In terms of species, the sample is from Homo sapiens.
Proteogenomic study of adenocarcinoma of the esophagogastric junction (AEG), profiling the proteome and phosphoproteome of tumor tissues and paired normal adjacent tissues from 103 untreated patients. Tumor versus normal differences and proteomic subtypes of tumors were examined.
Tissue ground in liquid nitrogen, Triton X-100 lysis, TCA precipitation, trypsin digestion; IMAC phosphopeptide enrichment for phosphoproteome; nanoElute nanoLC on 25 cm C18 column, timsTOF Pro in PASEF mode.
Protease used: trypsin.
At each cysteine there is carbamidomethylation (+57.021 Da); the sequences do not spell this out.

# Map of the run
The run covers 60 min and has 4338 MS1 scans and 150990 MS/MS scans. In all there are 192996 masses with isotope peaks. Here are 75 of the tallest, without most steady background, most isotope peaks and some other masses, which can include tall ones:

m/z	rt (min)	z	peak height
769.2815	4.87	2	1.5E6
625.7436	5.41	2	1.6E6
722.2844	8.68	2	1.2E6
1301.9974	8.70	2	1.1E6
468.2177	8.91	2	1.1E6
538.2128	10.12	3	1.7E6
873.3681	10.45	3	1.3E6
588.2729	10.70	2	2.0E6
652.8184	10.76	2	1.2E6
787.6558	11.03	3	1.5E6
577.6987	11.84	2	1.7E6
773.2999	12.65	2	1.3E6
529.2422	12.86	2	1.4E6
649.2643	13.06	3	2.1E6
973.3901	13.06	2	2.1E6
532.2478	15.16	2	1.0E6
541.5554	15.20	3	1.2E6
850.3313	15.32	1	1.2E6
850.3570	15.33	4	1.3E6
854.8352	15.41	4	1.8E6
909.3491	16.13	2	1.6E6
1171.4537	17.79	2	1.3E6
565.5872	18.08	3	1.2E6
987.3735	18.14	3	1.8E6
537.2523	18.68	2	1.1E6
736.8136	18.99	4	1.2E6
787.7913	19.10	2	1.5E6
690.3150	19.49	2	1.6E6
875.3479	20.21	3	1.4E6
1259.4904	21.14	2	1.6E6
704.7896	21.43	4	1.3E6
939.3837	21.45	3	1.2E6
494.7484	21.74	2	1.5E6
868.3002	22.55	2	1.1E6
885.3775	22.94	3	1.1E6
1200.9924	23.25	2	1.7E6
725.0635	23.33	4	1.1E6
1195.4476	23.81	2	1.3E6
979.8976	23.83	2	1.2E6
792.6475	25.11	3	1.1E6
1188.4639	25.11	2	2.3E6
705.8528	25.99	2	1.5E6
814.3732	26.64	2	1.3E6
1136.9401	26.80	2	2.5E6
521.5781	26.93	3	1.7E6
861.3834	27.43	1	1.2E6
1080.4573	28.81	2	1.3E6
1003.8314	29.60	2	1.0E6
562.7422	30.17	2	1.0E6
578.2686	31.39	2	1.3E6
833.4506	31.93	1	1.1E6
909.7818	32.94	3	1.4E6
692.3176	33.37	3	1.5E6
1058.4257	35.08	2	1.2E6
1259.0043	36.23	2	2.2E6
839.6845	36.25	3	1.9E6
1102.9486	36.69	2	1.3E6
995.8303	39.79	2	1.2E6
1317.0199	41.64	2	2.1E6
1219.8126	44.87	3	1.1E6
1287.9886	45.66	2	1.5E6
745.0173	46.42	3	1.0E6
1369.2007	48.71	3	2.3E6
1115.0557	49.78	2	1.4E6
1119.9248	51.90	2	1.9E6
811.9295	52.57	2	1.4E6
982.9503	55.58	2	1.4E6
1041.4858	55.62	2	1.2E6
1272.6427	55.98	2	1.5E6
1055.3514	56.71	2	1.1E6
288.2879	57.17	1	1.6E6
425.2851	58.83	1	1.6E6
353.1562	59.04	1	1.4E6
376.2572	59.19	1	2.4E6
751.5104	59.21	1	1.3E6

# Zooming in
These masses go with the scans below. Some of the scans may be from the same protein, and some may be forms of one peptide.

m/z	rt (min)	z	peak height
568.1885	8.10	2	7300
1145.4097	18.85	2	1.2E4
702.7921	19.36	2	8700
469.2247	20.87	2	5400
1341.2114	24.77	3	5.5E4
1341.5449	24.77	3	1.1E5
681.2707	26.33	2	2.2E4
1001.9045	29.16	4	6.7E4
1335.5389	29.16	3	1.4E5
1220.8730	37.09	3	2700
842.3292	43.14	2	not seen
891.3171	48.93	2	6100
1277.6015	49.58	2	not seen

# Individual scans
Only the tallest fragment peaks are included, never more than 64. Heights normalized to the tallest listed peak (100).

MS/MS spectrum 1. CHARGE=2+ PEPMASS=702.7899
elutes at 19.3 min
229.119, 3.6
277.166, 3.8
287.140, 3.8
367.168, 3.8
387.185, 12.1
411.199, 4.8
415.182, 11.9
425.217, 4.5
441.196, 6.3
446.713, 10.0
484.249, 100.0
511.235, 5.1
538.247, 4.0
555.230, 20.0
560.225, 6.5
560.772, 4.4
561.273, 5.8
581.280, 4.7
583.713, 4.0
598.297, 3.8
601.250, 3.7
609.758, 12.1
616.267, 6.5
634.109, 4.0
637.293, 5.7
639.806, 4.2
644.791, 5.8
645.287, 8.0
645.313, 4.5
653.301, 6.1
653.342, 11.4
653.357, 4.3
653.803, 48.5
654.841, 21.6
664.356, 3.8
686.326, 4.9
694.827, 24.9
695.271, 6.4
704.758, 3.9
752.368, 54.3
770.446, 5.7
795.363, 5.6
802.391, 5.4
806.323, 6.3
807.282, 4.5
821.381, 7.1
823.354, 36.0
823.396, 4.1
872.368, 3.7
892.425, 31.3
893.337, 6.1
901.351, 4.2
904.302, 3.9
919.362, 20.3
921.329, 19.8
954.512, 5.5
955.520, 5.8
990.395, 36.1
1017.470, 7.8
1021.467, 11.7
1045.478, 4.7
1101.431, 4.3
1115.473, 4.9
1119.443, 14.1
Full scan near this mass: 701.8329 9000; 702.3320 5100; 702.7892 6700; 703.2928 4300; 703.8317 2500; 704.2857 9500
Best match: ADVEAS[+79.9663]PGNPPDR (very high, 99%)
Interpreted peaks: 229.119 = int. VE | 387.185 = a4 | 411.199 = y8-H3PO4^2 | 415.182 = b4 | 446.713 = y9-H3PO4^2 | 484.249 = y4 | 511.235 = y10-H3PO4^2 | 560.225 = y10^2 | 560.772 = y11-H3PO4^2 | 561.273 = y11-H3PO4^2+i | 598.297 = y5 | 601.250 = y11-NH3^2 | 609.758 = y11^2 | 653.803 = prec-H3PO4^2 | 752.368 = y7 | 807.282 = b8 | 821.381 = y8-H3PO4 | 823.354 = b9-H3PO4 | 892.425 = y9-H3PO4 | 893.337 = a9 | 901.351 = y8-H2O | 904.302 = b9-NH3 | 919.362 = y8 | 921.329 = b9 | 990.395 = y9 | 1017.470 = b11-H3PO4 | 1021.467 = y10-H3PO4 | 1101.431 = y10-H2O | 1119.443 = y10

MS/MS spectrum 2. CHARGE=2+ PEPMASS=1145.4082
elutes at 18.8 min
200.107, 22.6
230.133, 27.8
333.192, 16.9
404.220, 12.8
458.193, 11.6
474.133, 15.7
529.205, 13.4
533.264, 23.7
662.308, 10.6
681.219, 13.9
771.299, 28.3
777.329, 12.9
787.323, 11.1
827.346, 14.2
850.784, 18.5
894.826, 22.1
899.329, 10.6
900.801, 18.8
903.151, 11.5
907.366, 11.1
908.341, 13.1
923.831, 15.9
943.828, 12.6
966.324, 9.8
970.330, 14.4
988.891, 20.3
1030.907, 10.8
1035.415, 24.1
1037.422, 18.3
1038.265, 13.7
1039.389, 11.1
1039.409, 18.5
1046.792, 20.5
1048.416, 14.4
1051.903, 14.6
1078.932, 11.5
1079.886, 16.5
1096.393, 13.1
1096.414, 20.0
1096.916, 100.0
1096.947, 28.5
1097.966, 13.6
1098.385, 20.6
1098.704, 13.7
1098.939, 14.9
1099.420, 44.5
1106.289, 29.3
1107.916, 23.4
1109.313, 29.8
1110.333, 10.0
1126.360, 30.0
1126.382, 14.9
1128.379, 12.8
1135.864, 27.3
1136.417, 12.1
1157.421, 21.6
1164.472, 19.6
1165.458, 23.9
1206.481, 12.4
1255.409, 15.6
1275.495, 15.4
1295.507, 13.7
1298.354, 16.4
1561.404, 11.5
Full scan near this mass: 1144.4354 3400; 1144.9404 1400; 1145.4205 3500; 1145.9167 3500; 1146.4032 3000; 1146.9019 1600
Best match: AQEEDS[+79.9663]QEEEEEDEEAASR (very high, 99%)
Interpreted peaks: 333.192 = y3 | 404.220 = y4 | 458.193 = b4 | 533.264 = y5 | 662.308 = y6 | 777.329 = y7 | 850.784 = y14-NH3^2 | 899.329 = b8-H3PO4 | 1035.415 = y9 | 1096.414 = prec-H3PO4^2 | 1109.313 = b9-NH3 | 1126.360 = b9 | 1136.417 = prec-H2O^2 | 1157.421 = b10-H3PO4 | 1164.472 = y10 | 1255.409 = b10 | 1275.495 = y11-H2O

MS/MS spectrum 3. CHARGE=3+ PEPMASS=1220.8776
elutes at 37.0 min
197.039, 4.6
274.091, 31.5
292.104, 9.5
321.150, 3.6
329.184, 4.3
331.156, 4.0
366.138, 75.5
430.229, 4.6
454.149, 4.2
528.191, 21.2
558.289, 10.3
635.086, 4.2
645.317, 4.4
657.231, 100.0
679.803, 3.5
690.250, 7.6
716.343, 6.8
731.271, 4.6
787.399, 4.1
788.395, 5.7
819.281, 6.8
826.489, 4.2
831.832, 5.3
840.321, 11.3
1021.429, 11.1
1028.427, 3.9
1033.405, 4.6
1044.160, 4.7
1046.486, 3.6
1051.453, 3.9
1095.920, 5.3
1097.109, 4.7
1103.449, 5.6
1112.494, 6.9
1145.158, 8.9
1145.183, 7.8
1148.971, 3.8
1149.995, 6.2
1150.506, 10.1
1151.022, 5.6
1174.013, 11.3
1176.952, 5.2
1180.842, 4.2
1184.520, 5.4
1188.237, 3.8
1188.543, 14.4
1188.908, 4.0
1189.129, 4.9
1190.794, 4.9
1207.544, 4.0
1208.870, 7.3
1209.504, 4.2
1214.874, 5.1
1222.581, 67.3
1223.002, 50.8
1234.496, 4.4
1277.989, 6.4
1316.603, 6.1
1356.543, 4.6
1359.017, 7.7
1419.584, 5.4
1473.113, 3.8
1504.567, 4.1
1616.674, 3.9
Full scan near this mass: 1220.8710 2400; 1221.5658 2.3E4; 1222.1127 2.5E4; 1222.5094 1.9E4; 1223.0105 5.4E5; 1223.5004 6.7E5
Best match: NITTGASAASQTQMPTGQTGNCESPLGSKEDLNS[+79.9663]K (very low, 25%); or NITTGASAASQTQMPTGQTGNCESPLGS[+79.9663]KEDLNSK (very low, 20%); or NITTGASAASQTQMPTGQTGNCES[+79.9663]PLGSKEDLNSK (very low, 15%)
Interpreted peaks, taking the likeliest candidate: 329.184 = b3 | 430.229 = b4 | 558.289 = b6 | 645.317 = b7 | 716.343 = b8 | 787.399 = b9 | 1145.158 = y33^3 | 1149.995 = y21^2 | 1150.506 = y21^2+i | 1188.237 = prec-H3PO4^3 | 1214.874 = prec-H2O^3 | 1473.113 = y27^2

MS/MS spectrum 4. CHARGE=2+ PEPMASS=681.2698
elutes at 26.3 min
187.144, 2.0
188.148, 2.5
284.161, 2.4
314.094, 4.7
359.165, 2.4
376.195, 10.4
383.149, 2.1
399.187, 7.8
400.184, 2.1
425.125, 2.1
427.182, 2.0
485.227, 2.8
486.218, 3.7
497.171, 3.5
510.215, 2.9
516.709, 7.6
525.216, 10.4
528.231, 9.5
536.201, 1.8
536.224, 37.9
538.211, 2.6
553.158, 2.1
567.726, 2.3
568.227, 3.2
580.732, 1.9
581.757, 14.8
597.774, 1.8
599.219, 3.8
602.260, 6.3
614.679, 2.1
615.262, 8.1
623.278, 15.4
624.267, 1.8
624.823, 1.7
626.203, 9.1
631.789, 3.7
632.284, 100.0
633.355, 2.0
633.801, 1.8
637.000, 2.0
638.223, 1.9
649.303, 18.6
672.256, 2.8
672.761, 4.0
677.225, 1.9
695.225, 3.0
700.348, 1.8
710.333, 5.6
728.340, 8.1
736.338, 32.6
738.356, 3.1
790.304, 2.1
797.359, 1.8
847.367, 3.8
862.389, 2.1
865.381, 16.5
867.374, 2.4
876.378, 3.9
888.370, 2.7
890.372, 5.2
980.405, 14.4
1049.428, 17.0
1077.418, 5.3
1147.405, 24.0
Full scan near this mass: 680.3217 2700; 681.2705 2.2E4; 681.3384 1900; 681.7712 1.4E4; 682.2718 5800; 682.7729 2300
Best match: TLS[+79.9663]DESICSNR (very high, 99%)
Interpreted peaks: 187.144 = a2 | 284.161 = b3-H3PO4 | 359.165 = y3-NH3 | 376.195 = y3 | 399.187 = b4-H3PO4 | 497.171 = b4 | 525.216 = y9-H3PO4^2 | 528.231 = b5-H3PO4 | 536.224 = y4 | 581.757 = y10-H3PO4^2 | 615.262 = b6-H3PO4 | 626.203 = b5 | 632.284 = prec-H3PO4^2 | 649.303 = y5 | 672.761 = prec-NH3^2 | 695.225 = b6-H2O | 728.340 = b7-H3PO4 | 736.338 = y6 | 847.367 = y7-H2O | 865.381 = y7 | 888.370 = b8-H3PO4 | 980.405 = y8 | 1049.428 = y9-H3PO4 | 1147.405 = y9

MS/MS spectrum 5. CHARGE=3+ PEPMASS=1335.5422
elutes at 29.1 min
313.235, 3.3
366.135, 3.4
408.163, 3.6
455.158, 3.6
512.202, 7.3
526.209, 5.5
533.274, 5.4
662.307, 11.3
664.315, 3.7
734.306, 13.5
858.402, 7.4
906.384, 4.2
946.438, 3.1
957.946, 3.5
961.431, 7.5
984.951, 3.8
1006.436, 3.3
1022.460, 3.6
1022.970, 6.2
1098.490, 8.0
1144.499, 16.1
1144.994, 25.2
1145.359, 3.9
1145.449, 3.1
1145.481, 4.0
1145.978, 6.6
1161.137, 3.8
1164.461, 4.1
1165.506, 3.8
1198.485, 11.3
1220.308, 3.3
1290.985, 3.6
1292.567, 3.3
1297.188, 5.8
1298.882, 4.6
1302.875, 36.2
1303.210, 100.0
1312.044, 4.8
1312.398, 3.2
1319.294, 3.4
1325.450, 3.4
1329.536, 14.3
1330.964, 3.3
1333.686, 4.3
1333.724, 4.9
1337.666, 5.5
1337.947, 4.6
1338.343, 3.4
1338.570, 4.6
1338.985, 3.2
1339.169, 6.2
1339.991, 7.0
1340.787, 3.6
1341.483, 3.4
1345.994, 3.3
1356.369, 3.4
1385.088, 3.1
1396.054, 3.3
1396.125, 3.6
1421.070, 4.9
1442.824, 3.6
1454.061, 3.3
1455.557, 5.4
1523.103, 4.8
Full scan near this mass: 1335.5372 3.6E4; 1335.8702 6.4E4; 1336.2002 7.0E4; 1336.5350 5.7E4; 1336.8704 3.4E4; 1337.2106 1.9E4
Relative to scan 2, this peptide measures about 1714.80 Da heavier. Recurring here: that scan's y5, y6 and y10.
Best match: [-17.0265]-QGEDLAHVQHPTGAGPHAQEEDS[+79.9663]QEEEEEDEEAASR (high, 90%)
Interpreted peaks: 526.209 = b5 | 533.274 = y5 | 662.307 = y6 | 734.306 = b7 | 858.402 = b17^2 | 906.384 = y8 | 957.946 = b19^2 | 961.431 = b9 | 1022.460 = b20^2 | 1022.970 = b20^2+i | 1098.490 = b10 | 1144.499 = b22^2 | 1144.994 = b22^2+i | 1164.461 = y10 | 1290.985 = y22^2 | 1302.875 = prec-H3PO4^3 | 1303.210 = prec-H3PO4^3+i | 1329.536 = prec-H2O^3 | 1345.994 = y24-H2O^2 | 1421.070 = b26^2 | 1454.061 = y26^2

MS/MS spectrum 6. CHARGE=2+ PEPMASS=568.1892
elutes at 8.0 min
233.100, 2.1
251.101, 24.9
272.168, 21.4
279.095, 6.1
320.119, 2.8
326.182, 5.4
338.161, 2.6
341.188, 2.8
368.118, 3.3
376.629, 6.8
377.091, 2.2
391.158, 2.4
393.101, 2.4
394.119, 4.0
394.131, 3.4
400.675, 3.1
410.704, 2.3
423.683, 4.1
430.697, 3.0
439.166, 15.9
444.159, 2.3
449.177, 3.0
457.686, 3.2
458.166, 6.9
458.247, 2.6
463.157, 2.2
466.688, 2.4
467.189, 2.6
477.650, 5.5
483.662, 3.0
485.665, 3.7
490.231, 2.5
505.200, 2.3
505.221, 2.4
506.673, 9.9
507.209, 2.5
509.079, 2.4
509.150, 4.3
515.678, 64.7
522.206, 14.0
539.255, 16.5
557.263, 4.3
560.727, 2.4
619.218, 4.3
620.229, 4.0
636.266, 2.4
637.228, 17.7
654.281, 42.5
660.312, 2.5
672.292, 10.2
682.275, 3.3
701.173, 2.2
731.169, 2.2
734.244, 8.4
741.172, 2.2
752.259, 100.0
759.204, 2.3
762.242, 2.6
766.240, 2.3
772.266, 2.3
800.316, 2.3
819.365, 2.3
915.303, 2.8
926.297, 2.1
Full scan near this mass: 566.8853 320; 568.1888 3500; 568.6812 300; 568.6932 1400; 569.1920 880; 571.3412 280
Best match: unknown

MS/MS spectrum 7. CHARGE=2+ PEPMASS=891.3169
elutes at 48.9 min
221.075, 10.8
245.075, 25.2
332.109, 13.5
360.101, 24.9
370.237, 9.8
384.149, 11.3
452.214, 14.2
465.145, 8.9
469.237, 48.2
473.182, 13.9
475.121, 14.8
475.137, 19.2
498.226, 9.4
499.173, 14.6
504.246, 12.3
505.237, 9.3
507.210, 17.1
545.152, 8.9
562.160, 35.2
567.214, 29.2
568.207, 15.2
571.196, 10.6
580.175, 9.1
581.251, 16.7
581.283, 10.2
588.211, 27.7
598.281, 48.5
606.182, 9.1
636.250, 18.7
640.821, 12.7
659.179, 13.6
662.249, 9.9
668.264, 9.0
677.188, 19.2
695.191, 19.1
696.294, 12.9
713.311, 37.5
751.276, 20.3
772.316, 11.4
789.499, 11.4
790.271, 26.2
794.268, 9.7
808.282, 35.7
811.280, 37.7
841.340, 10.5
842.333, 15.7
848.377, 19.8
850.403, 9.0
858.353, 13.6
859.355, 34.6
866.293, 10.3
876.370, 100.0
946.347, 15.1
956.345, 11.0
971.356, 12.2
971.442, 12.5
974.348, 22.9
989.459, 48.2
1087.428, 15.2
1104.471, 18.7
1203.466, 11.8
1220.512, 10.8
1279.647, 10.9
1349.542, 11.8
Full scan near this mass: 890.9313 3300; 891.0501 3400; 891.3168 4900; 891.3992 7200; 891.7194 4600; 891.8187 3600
Best match: T[+79.9663]LSNAEDYLDDEDSD (moderate, 80%); or TLS[+79.9663]NAEDYLDDEDSD (very low, 20%)
Interpreted peaks, taking the likeliest candidate: 221.075 = y2 | 245.075 = int. ED | 332.109 = int. EDS | 360.101 = int. DDE | 465.145 = y4 | 469.237 = b5-H3PO4 | 473.182 = int. LDDE | 507.210 = int. DYLD | 562.160 = y5-H2O | 567.214 = b5 | 580.175 = y5 | 598.281 = b6-H3PO4 | 677.188 = y6-H2O | 695.191 = y6 | 713.311 = b7-H3PO4 | 790.271 = y7-H2O | 794.268 = b7-NH3 | 808.282 = y7 | 811.280 = b7 | 842.333 = prec-H3PO4^2 | 876.370 = b8-H3PO4 | 946.347 = a8 | 956.345 = b8-H2O | 971.356 = y8 | 974.348 = b8 | 989.459 = b9-H3PO4 | 1087.428 = b9 | 1104.471 = b10-H3PO4

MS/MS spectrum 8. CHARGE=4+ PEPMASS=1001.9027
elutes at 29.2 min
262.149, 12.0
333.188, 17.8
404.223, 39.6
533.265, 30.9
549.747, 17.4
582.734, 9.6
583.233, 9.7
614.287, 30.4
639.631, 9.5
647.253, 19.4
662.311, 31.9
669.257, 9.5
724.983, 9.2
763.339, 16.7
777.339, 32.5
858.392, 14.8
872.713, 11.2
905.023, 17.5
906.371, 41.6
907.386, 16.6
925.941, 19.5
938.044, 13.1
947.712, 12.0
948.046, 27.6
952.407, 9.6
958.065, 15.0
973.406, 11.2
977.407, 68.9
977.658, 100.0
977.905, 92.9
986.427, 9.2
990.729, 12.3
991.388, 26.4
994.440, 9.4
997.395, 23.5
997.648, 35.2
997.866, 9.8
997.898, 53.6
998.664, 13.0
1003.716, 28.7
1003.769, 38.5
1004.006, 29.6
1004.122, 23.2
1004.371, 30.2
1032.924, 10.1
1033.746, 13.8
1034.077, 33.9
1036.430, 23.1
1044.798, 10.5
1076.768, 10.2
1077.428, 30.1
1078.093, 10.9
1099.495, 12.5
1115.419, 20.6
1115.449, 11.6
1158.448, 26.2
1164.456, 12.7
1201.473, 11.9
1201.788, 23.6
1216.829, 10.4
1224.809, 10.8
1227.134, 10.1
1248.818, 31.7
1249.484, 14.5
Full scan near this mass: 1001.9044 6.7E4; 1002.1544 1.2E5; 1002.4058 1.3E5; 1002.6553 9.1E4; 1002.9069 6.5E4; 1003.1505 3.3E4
Same neutral mass as scan 5, at another charge and at about the same time. The peaks in common include that scan's b17^2, y5, y6, y8 and y10.
Best match: [-17.0265]-QGEDLAHVQHPTGAGPHAQEEDS[+79.9663]QEEEEEDEEAASR (high, 85%); or [-17.0265]-QGEDLAHVQHPT[+79.9663]GAGPHAQEEDSQEEEEEDEEAASR (very low, 5%)
Interpreted peaks, taking the likeliest candidate: 262.149 = y2 | 333.188 = y3 | 404.223 = y4 | 533.265 = y5 | 549.747 = b10^2 | 582.734 = y10^2 | 583.233 = y10^2+i | 647.253 = y11^2 | 662.311 = y6 | 724.983 = b21^3 | 763.339 = b22^3 | 777.339 = y7 | 858.392 = b17^2 | 906.371 = y8 | 947.712 = b26^3 | 948.046 = b26^3+i | 977.407 = prec-H3PO4^4 | 977.658 = prec-H3PO4^4+i | 977.905 = prec-H3PO4^4+2i | 990.729 = b27^3 | 997.395 = prec-H2O^4 | 997.648 = prec-NH3^4 | 997.898 = prec-NH3^4+i | 1033.746 = b28^3 | 1034.077 = b28^3+i | 1076.768 = b29^3 | 1164.456 = y10 | 1224.809 = b33^3

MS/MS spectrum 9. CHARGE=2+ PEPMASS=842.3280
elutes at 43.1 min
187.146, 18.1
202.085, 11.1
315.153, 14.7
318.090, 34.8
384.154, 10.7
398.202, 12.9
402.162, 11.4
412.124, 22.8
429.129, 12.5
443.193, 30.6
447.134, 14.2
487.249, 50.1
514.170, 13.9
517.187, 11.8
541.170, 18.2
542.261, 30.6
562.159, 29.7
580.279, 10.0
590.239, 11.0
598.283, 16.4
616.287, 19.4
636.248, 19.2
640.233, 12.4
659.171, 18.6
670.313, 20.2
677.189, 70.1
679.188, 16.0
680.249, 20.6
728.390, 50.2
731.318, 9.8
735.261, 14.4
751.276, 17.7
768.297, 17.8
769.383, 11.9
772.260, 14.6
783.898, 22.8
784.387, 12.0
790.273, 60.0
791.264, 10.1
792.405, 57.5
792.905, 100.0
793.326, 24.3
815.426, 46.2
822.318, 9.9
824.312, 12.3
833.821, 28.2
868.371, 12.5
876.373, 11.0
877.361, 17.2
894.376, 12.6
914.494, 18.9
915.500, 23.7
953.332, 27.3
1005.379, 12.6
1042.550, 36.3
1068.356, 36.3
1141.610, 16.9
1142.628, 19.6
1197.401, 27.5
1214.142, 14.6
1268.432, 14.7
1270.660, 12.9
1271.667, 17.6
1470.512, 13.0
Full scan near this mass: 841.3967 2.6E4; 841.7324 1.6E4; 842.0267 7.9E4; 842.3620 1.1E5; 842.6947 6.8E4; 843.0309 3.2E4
Best match: TLSNAEDYLDDEDS[-18.0106]D (low, 60%); or TLSNAEDYLDDED[-18.0106]SD (very low, 10%); or TLSNAEDYLDDEDSD[-18.0106] (very low, 10%)
Interpreted peaks, taking the likeliest candidate: 187.146 = a2 | 318.090 = y3 | 398.202 = b4-H2O | 402.162 = int. SNAE | 447.134 = y4 | 487.249 = b5 | 562.159 = y5 | 598.283 = b6-H2O | 616.287 = b6 | 659.171 = y6-H2O | 677.189 = y6 | 731.318 = b7 | 772.260 = y7-H2O | 790.273 = y7 | 833.821 = prec-NH3^2 | 876.373 = b8-H2O | 877.361 = b8-NH3 | 894.376 = b8 | 953.332 = y8 | 1068.356 = y9 | 1197.401 = y10 | 1268.432 = y11

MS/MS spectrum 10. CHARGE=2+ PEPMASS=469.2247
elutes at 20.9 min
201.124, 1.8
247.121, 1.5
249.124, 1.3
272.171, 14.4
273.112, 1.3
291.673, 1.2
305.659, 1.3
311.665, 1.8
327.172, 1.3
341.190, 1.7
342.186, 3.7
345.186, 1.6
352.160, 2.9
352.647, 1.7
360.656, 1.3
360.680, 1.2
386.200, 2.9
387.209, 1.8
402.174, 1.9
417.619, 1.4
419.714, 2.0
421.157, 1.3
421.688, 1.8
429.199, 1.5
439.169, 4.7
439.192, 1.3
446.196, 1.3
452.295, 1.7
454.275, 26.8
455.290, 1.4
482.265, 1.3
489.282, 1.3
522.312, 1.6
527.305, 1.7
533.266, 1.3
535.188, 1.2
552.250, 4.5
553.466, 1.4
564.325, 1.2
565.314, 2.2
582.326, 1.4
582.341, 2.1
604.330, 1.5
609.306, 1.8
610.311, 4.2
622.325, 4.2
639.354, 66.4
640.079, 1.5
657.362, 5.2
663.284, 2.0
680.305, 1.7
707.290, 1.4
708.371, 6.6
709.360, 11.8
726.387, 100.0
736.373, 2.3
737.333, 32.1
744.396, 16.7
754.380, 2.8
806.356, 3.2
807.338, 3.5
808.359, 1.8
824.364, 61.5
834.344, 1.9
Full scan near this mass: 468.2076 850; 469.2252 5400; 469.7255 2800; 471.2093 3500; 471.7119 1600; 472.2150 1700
Best match: ISGQLS[+79.9663]PR (very high, 99%)
Interpreted peaks: 201.124 = b2 | 272.171 = y2 | 291.673 = y5-H3PO4^2 | 341.190 = y3-H3PO4 | 360.656 = y6-NH3^2 | 386.200 = b4 | 421.157 = y3-H2O | 439.169 = y3 | 454.275 = y4-H3PO4 | 482.265 = b5-NH3 | 552.250 = y4 | 582.341 = y5-H3PO4 | 639.354 = y6-H3PO4 | 663.284 = y5-NH3 | 680.305 = y5 | 726.387 = y7-H3PO4 | 737.333 = y6 | 806.356 = y7-H2O | 807.338 = y7-NH3 | 824.364 = y7

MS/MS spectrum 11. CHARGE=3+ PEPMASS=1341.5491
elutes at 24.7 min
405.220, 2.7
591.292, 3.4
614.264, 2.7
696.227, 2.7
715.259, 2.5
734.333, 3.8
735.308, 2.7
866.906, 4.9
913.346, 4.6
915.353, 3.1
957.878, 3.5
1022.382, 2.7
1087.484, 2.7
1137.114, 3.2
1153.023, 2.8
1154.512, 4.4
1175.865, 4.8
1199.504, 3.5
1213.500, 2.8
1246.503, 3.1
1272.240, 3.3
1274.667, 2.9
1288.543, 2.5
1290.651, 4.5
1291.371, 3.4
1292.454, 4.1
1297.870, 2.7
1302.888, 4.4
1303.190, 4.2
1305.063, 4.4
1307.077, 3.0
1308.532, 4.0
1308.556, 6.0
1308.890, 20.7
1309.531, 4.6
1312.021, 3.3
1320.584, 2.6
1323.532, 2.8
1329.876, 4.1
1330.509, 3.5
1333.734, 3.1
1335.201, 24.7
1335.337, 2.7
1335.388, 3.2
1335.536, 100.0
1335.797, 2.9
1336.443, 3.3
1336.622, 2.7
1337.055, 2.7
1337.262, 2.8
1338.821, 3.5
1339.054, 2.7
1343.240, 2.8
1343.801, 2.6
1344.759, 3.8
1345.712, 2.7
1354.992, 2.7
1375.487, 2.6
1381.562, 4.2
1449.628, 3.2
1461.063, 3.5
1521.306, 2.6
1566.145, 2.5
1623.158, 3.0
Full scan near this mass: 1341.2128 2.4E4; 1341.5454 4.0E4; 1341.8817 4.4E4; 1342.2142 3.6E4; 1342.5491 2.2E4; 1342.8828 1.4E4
Best match: QGEDLAHVQHPTGAGPHAQEEDS[+79.9663]QEEEEEDEEAASR via the M+1 peak (very low, 30%); or QGEDLAHVQHPTGAGPHAQEEDSQEEEEEDEEAAS[+79.9663]R via the M+1 peak (very low, 30%)
Interpreted peaks, taking the likeliest candidate: 866.906 = b17^2 | 1153.023 = b22^2 | 1213.500 = y21-H3PO4^2 | 1308.556 = prec-H3PO4^3 | 1308.890 = prec-H3PO4^3+i | 1335.201 = prec-H2O^3 | 1335.536 = prec-NH3^3 | 1354.992 = y24^2 | 1623.158 = b29^2

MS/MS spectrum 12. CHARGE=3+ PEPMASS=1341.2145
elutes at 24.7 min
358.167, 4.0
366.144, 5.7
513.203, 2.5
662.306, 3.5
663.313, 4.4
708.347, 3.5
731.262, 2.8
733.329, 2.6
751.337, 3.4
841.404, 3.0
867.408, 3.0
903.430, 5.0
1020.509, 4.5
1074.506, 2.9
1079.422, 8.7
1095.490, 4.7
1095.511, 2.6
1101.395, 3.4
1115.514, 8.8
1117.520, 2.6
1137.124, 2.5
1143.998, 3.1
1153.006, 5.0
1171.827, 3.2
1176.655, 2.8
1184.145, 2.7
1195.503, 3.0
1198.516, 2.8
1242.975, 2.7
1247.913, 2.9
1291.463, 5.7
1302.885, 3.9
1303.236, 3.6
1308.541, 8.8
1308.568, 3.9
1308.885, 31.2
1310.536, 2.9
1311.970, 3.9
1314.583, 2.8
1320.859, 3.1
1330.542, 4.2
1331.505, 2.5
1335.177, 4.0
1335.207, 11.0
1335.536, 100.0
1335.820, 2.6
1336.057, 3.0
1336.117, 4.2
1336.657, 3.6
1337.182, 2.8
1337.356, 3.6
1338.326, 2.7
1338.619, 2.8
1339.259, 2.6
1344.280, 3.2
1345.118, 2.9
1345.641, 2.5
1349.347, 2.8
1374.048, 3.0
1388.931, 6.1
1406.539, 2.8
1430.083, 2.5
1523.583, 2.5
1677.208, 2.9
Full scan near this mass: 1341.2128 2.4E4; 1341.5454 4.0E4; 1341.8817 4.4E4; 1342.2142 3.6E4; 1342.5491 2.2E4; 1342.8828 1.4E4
Best match: QGEDLAHVQHPTGAGPHAQEEDS[+79.9663]QEEEEEDEEAASR (low, 50%); or QGEDLAHVQHPTGAGPHAQEEDSQEEEEEDEEAAS[+79.9663]R (very low, 5%); or QGEDLAHVQHPT[+79.9663]GAGPHAQEEDSQEEEEEDEEAASR (very low, 5%)
Interpreted peaks, taking the likeliest candidate: 662.306 = y6 | 733.329 = b7-H2O | 751.337 = b7 | 1095.490 = b21^2 | 1115.514 = b10 | 1143.998 = b22-H2O^2 | 1153.006 = b22^2 | 1308.541 = prec-H3PO4^3 | 1308.885 = prec-H3PO4^3+i | 1335.207 = prec-H2O^3 | 1335.536 = prec-NH3^3

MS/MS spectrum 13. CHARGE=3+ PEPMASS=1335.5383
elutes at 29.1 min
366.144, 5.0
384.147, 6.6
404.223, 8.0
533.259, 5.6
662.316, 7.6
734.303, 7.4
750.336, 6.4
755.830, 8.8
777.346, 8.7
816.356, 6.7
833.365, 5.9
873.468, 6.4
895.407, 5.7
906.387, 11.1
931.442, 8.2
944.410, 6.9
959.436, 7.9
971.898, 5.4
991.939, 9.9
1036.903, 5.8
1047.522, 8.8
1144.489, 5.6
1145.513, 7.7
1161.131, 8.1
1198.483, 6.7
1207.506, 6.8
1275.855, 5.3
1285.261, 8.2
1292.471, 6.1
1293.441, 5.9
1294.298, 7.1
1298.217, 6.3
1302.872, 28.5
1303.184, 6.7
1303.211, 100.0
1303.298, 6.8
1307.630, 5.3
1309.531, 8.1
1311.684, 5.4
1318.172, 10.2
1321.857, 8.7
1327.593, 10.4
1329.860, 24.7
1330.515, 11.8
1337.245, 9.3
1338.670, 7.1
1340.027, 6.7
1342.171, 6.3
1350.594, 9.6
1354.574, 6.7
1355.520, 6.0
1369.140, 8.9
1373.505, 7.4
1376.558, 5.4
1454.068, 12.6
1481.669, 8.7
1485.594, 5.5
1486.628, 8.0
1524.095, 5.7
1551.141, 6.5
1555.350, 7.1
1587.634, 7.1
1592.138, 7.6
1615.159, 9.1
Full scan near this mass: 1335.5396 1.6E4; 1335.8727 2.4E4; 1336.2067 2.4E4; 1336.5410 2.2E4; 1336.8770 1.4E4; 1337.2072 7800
The same neutral mass as scan 8, at another charge and at about the same time. The peaks in common include scan 8's y4, y5, y6, y7 and y8.
Best match: [-17.0265]-QGEDLAHVQHPTGAGPHAQEEDS[+79.9663]QEEEEEDEEAASR (high, 85%)
Interpreted peaks: 404.223 = y4 | 533.259 = y5 | 662.316 = y6 | 734.303 = b7 | 777.346 = y7 | 816.356 = b8-NH3 | 833.365 = b8 | 906.387 = y8 | 944.410 = b9-NH3 | 1144.489 = b22^2 | 1302.872 = prec-H3PO4^3 | 1303.211 = prec-H3PO4^3+i | 1329.860 = prec-NH3^3 | 1454.068 = y26^2 | 1481.669 = b15 | 1485.594 = b27^2

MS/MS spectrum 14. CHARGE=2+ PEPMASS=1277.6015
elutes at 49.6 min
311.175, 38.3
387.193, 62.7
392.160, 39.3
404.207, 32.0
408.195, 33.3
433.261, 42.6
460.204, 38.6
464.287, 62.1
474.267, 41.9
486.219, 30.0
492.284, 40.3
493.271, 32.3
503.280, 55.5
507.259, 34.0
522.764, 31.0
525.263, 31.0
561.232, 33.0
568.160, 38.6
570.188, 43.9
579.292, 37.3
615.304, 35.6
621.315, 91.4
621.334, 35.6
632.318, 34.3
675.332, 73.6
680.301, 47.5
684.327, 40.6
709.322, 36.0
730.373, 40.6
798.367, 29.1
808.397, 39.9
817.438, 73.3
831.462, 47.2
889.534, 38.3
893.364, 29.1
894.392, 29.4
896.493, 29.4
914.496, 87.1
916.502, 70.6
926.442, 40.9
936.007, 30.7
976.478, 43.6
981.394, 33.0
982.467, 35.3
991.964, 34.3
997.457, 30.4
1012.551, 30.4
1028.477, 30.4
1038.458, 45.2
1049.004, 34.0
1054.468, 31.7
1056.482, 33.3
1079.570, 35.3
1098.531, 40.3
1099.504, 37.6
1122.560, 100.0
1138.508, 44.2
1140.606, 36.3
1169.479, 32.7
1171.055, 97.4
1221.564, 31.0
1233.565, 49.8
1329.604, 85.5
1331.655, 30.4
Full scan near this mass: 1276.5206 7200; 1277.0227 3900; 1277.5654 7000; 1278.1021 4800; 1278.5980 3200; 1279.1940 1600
Best match: NVPPPSIEPLT[+79.9663]PPPQYDEVQEK (low, 50%); or NVPPPS[+79.9663]IEPLTPPPQYDEVQEK (low, 40%)
Interpreted peaks, taking the likeliest candidate: 311.175 = b3 | 387.193 = y3-NH3 | 404.207 = y3 | 503.280 = y4 | 615.304 = y5-NH3 | 632.318 = y5 | 976.478 = y17-H3PO4^2 | 1038.458 = y8 | 1171.055 = y20^2 | 1329.604 = y11

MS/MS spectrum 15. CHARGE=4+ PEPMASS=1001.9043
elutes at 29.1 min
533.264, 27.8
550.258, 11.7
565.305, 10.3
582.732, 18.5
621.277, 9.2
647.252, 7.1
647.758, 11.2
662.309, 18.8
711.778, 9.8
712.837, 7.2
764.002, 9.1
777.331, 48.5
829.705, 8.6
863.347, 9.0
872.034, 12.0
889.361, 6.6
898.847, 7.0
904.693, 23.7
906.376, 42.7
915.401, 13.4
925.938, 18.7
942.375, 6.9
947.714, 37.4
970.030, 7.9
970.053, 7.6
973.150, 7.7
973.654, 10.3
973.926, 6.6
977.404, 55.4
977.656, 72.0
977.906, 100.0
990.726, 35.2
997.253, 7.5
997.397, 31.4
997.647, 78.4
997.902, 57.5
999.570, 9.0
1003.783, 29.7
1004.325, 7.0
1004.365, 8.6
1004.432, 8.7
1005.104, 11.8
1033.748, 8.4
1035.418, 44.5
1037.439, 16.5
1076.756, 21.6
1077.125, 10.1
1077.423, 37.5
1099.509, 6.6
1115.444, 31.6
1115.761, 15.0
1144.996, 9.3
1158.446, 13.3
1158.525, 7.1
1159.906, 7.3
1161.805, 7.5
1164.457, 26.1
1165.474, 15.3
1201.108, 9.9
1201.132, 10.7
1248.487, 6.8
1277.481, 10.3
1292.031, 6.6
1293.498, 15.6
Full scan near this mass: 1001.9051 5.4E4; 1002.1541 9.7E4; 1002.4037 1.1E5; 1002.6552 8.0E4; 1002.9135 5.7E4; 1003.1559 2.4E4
The same neutral mass as scan 13, at another charge and at about the same time. Shared peaks include scan 13's y5, y6, y7 and y8.
Best match: [-17.0265]-QGEDLAHVQHPTGAGPHAQEEDS[+79.9663]QEEEEEDEEAASR (low, 55%); or [-17.0265]-QGEDLAHVQHPT[+79.9663]GAGPHAQEEDSQEEEEEDEEAASR (very low, 35%)
Interpreted peaks, taking the likeliest candidate: 533.264 = y5 | 582.732 = y10^2 | 647.252 = y11^2 | 647.758 = y11^2+i | 662.309 = y6 | 711.778 = y12^2 | 712.837 = b14^2 | 777.331 = y7 | 889.361 = y8-NH3 | 904.693 = b25^3 | 906.376 = y8 | 947.714 = b26^3 | 977.404 = prec-H3PO4^4 | 977.656 = prec-H3PO4^4+i | 977.906 = prec-H3PO4^4+2i | 990.726 = b27^3 | 997.397 = prec-H2O^4 | 997.647 = prec-NH3^4 | 997.902 = prec-NH3^4+i | 1033.748 = b28^3 | 1035.418 = y9 | 1076.756 = b29^3 | 1164.457 = y10 | 1201.132 = b32^3 | 1248.487 = b34^3 | 1277.481 = b35^3 | 1292.031 = b24^2 | 1293.498 = y11

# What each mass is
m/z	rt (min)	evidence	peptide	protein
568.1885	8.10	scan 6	unknown	-
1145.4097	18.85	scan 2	AQEEDS[+79.9663]QEEEEEDEEAASR	TMEM51
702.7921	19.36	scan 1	ADVEAS[+79.9663]PGNPPDR	TMEM51
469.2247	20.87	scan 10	ISGQLS[+79.9663]PR	DCAF15
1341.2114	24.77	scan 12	QGEDLAHVQHPTGAGPHAQEEDS[+79.9663]QEEEEEDEEAASR (only a guess)	TMEM51, if the peptide is right
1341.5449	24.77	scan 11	QGEDLAHVQHPTGAGPHAQEEDS[+79.9663]QEEEEEDEEAASR via the M+1 peak (only a guess)	TMEM51, if the peptide is right
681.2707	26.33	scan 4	TLS[+79.9663]DESICSNR	SIPA1L2
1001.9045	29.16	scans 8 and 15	[-17.0265]-QGEDLAHVQHPTGAGPHAQEEDS[+79.9663]QEEEEEDEEAASR (site uncertain)	TMEM51
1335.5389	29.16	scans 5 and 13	[-17.0265]-QGEDLAHVQHPTGAGPHAQEEDS[+79.9663]QEEEEEDEEAASR	TMEM51
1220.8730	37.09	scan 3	NITTGASAASQTQMPTGQTGNCESPLGSKEDLNS[+79.9663]K (only a guess)	SIPA1L2, if the peptide is right
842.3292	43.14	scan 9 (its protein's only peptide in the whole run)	TLSNAEDYLDDEDS[-18.0106]D (site uncertain)	OSTF1 (rests on one peptide)
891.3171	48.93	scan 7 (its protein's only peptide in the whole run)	T[+79.9663]LSNAEDYLDDEDSD (site uncertain)	OSTF1 (rests on one peptide)
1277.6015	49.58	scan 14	NVPPPSIEPLT[+79.9663]PPPQYDEVQEK (site uncertain)	TMEM51

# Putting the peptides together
- Scans 1, 2, 5, 8, 13, 14 and 15: 4 peptides of Transmembrane protein 51 (TMEM51, Q9NW97). These scans cover residues 93-128, 177-189 and 224-245 of its 253 residues. Scans 11 and 12 may belong here too.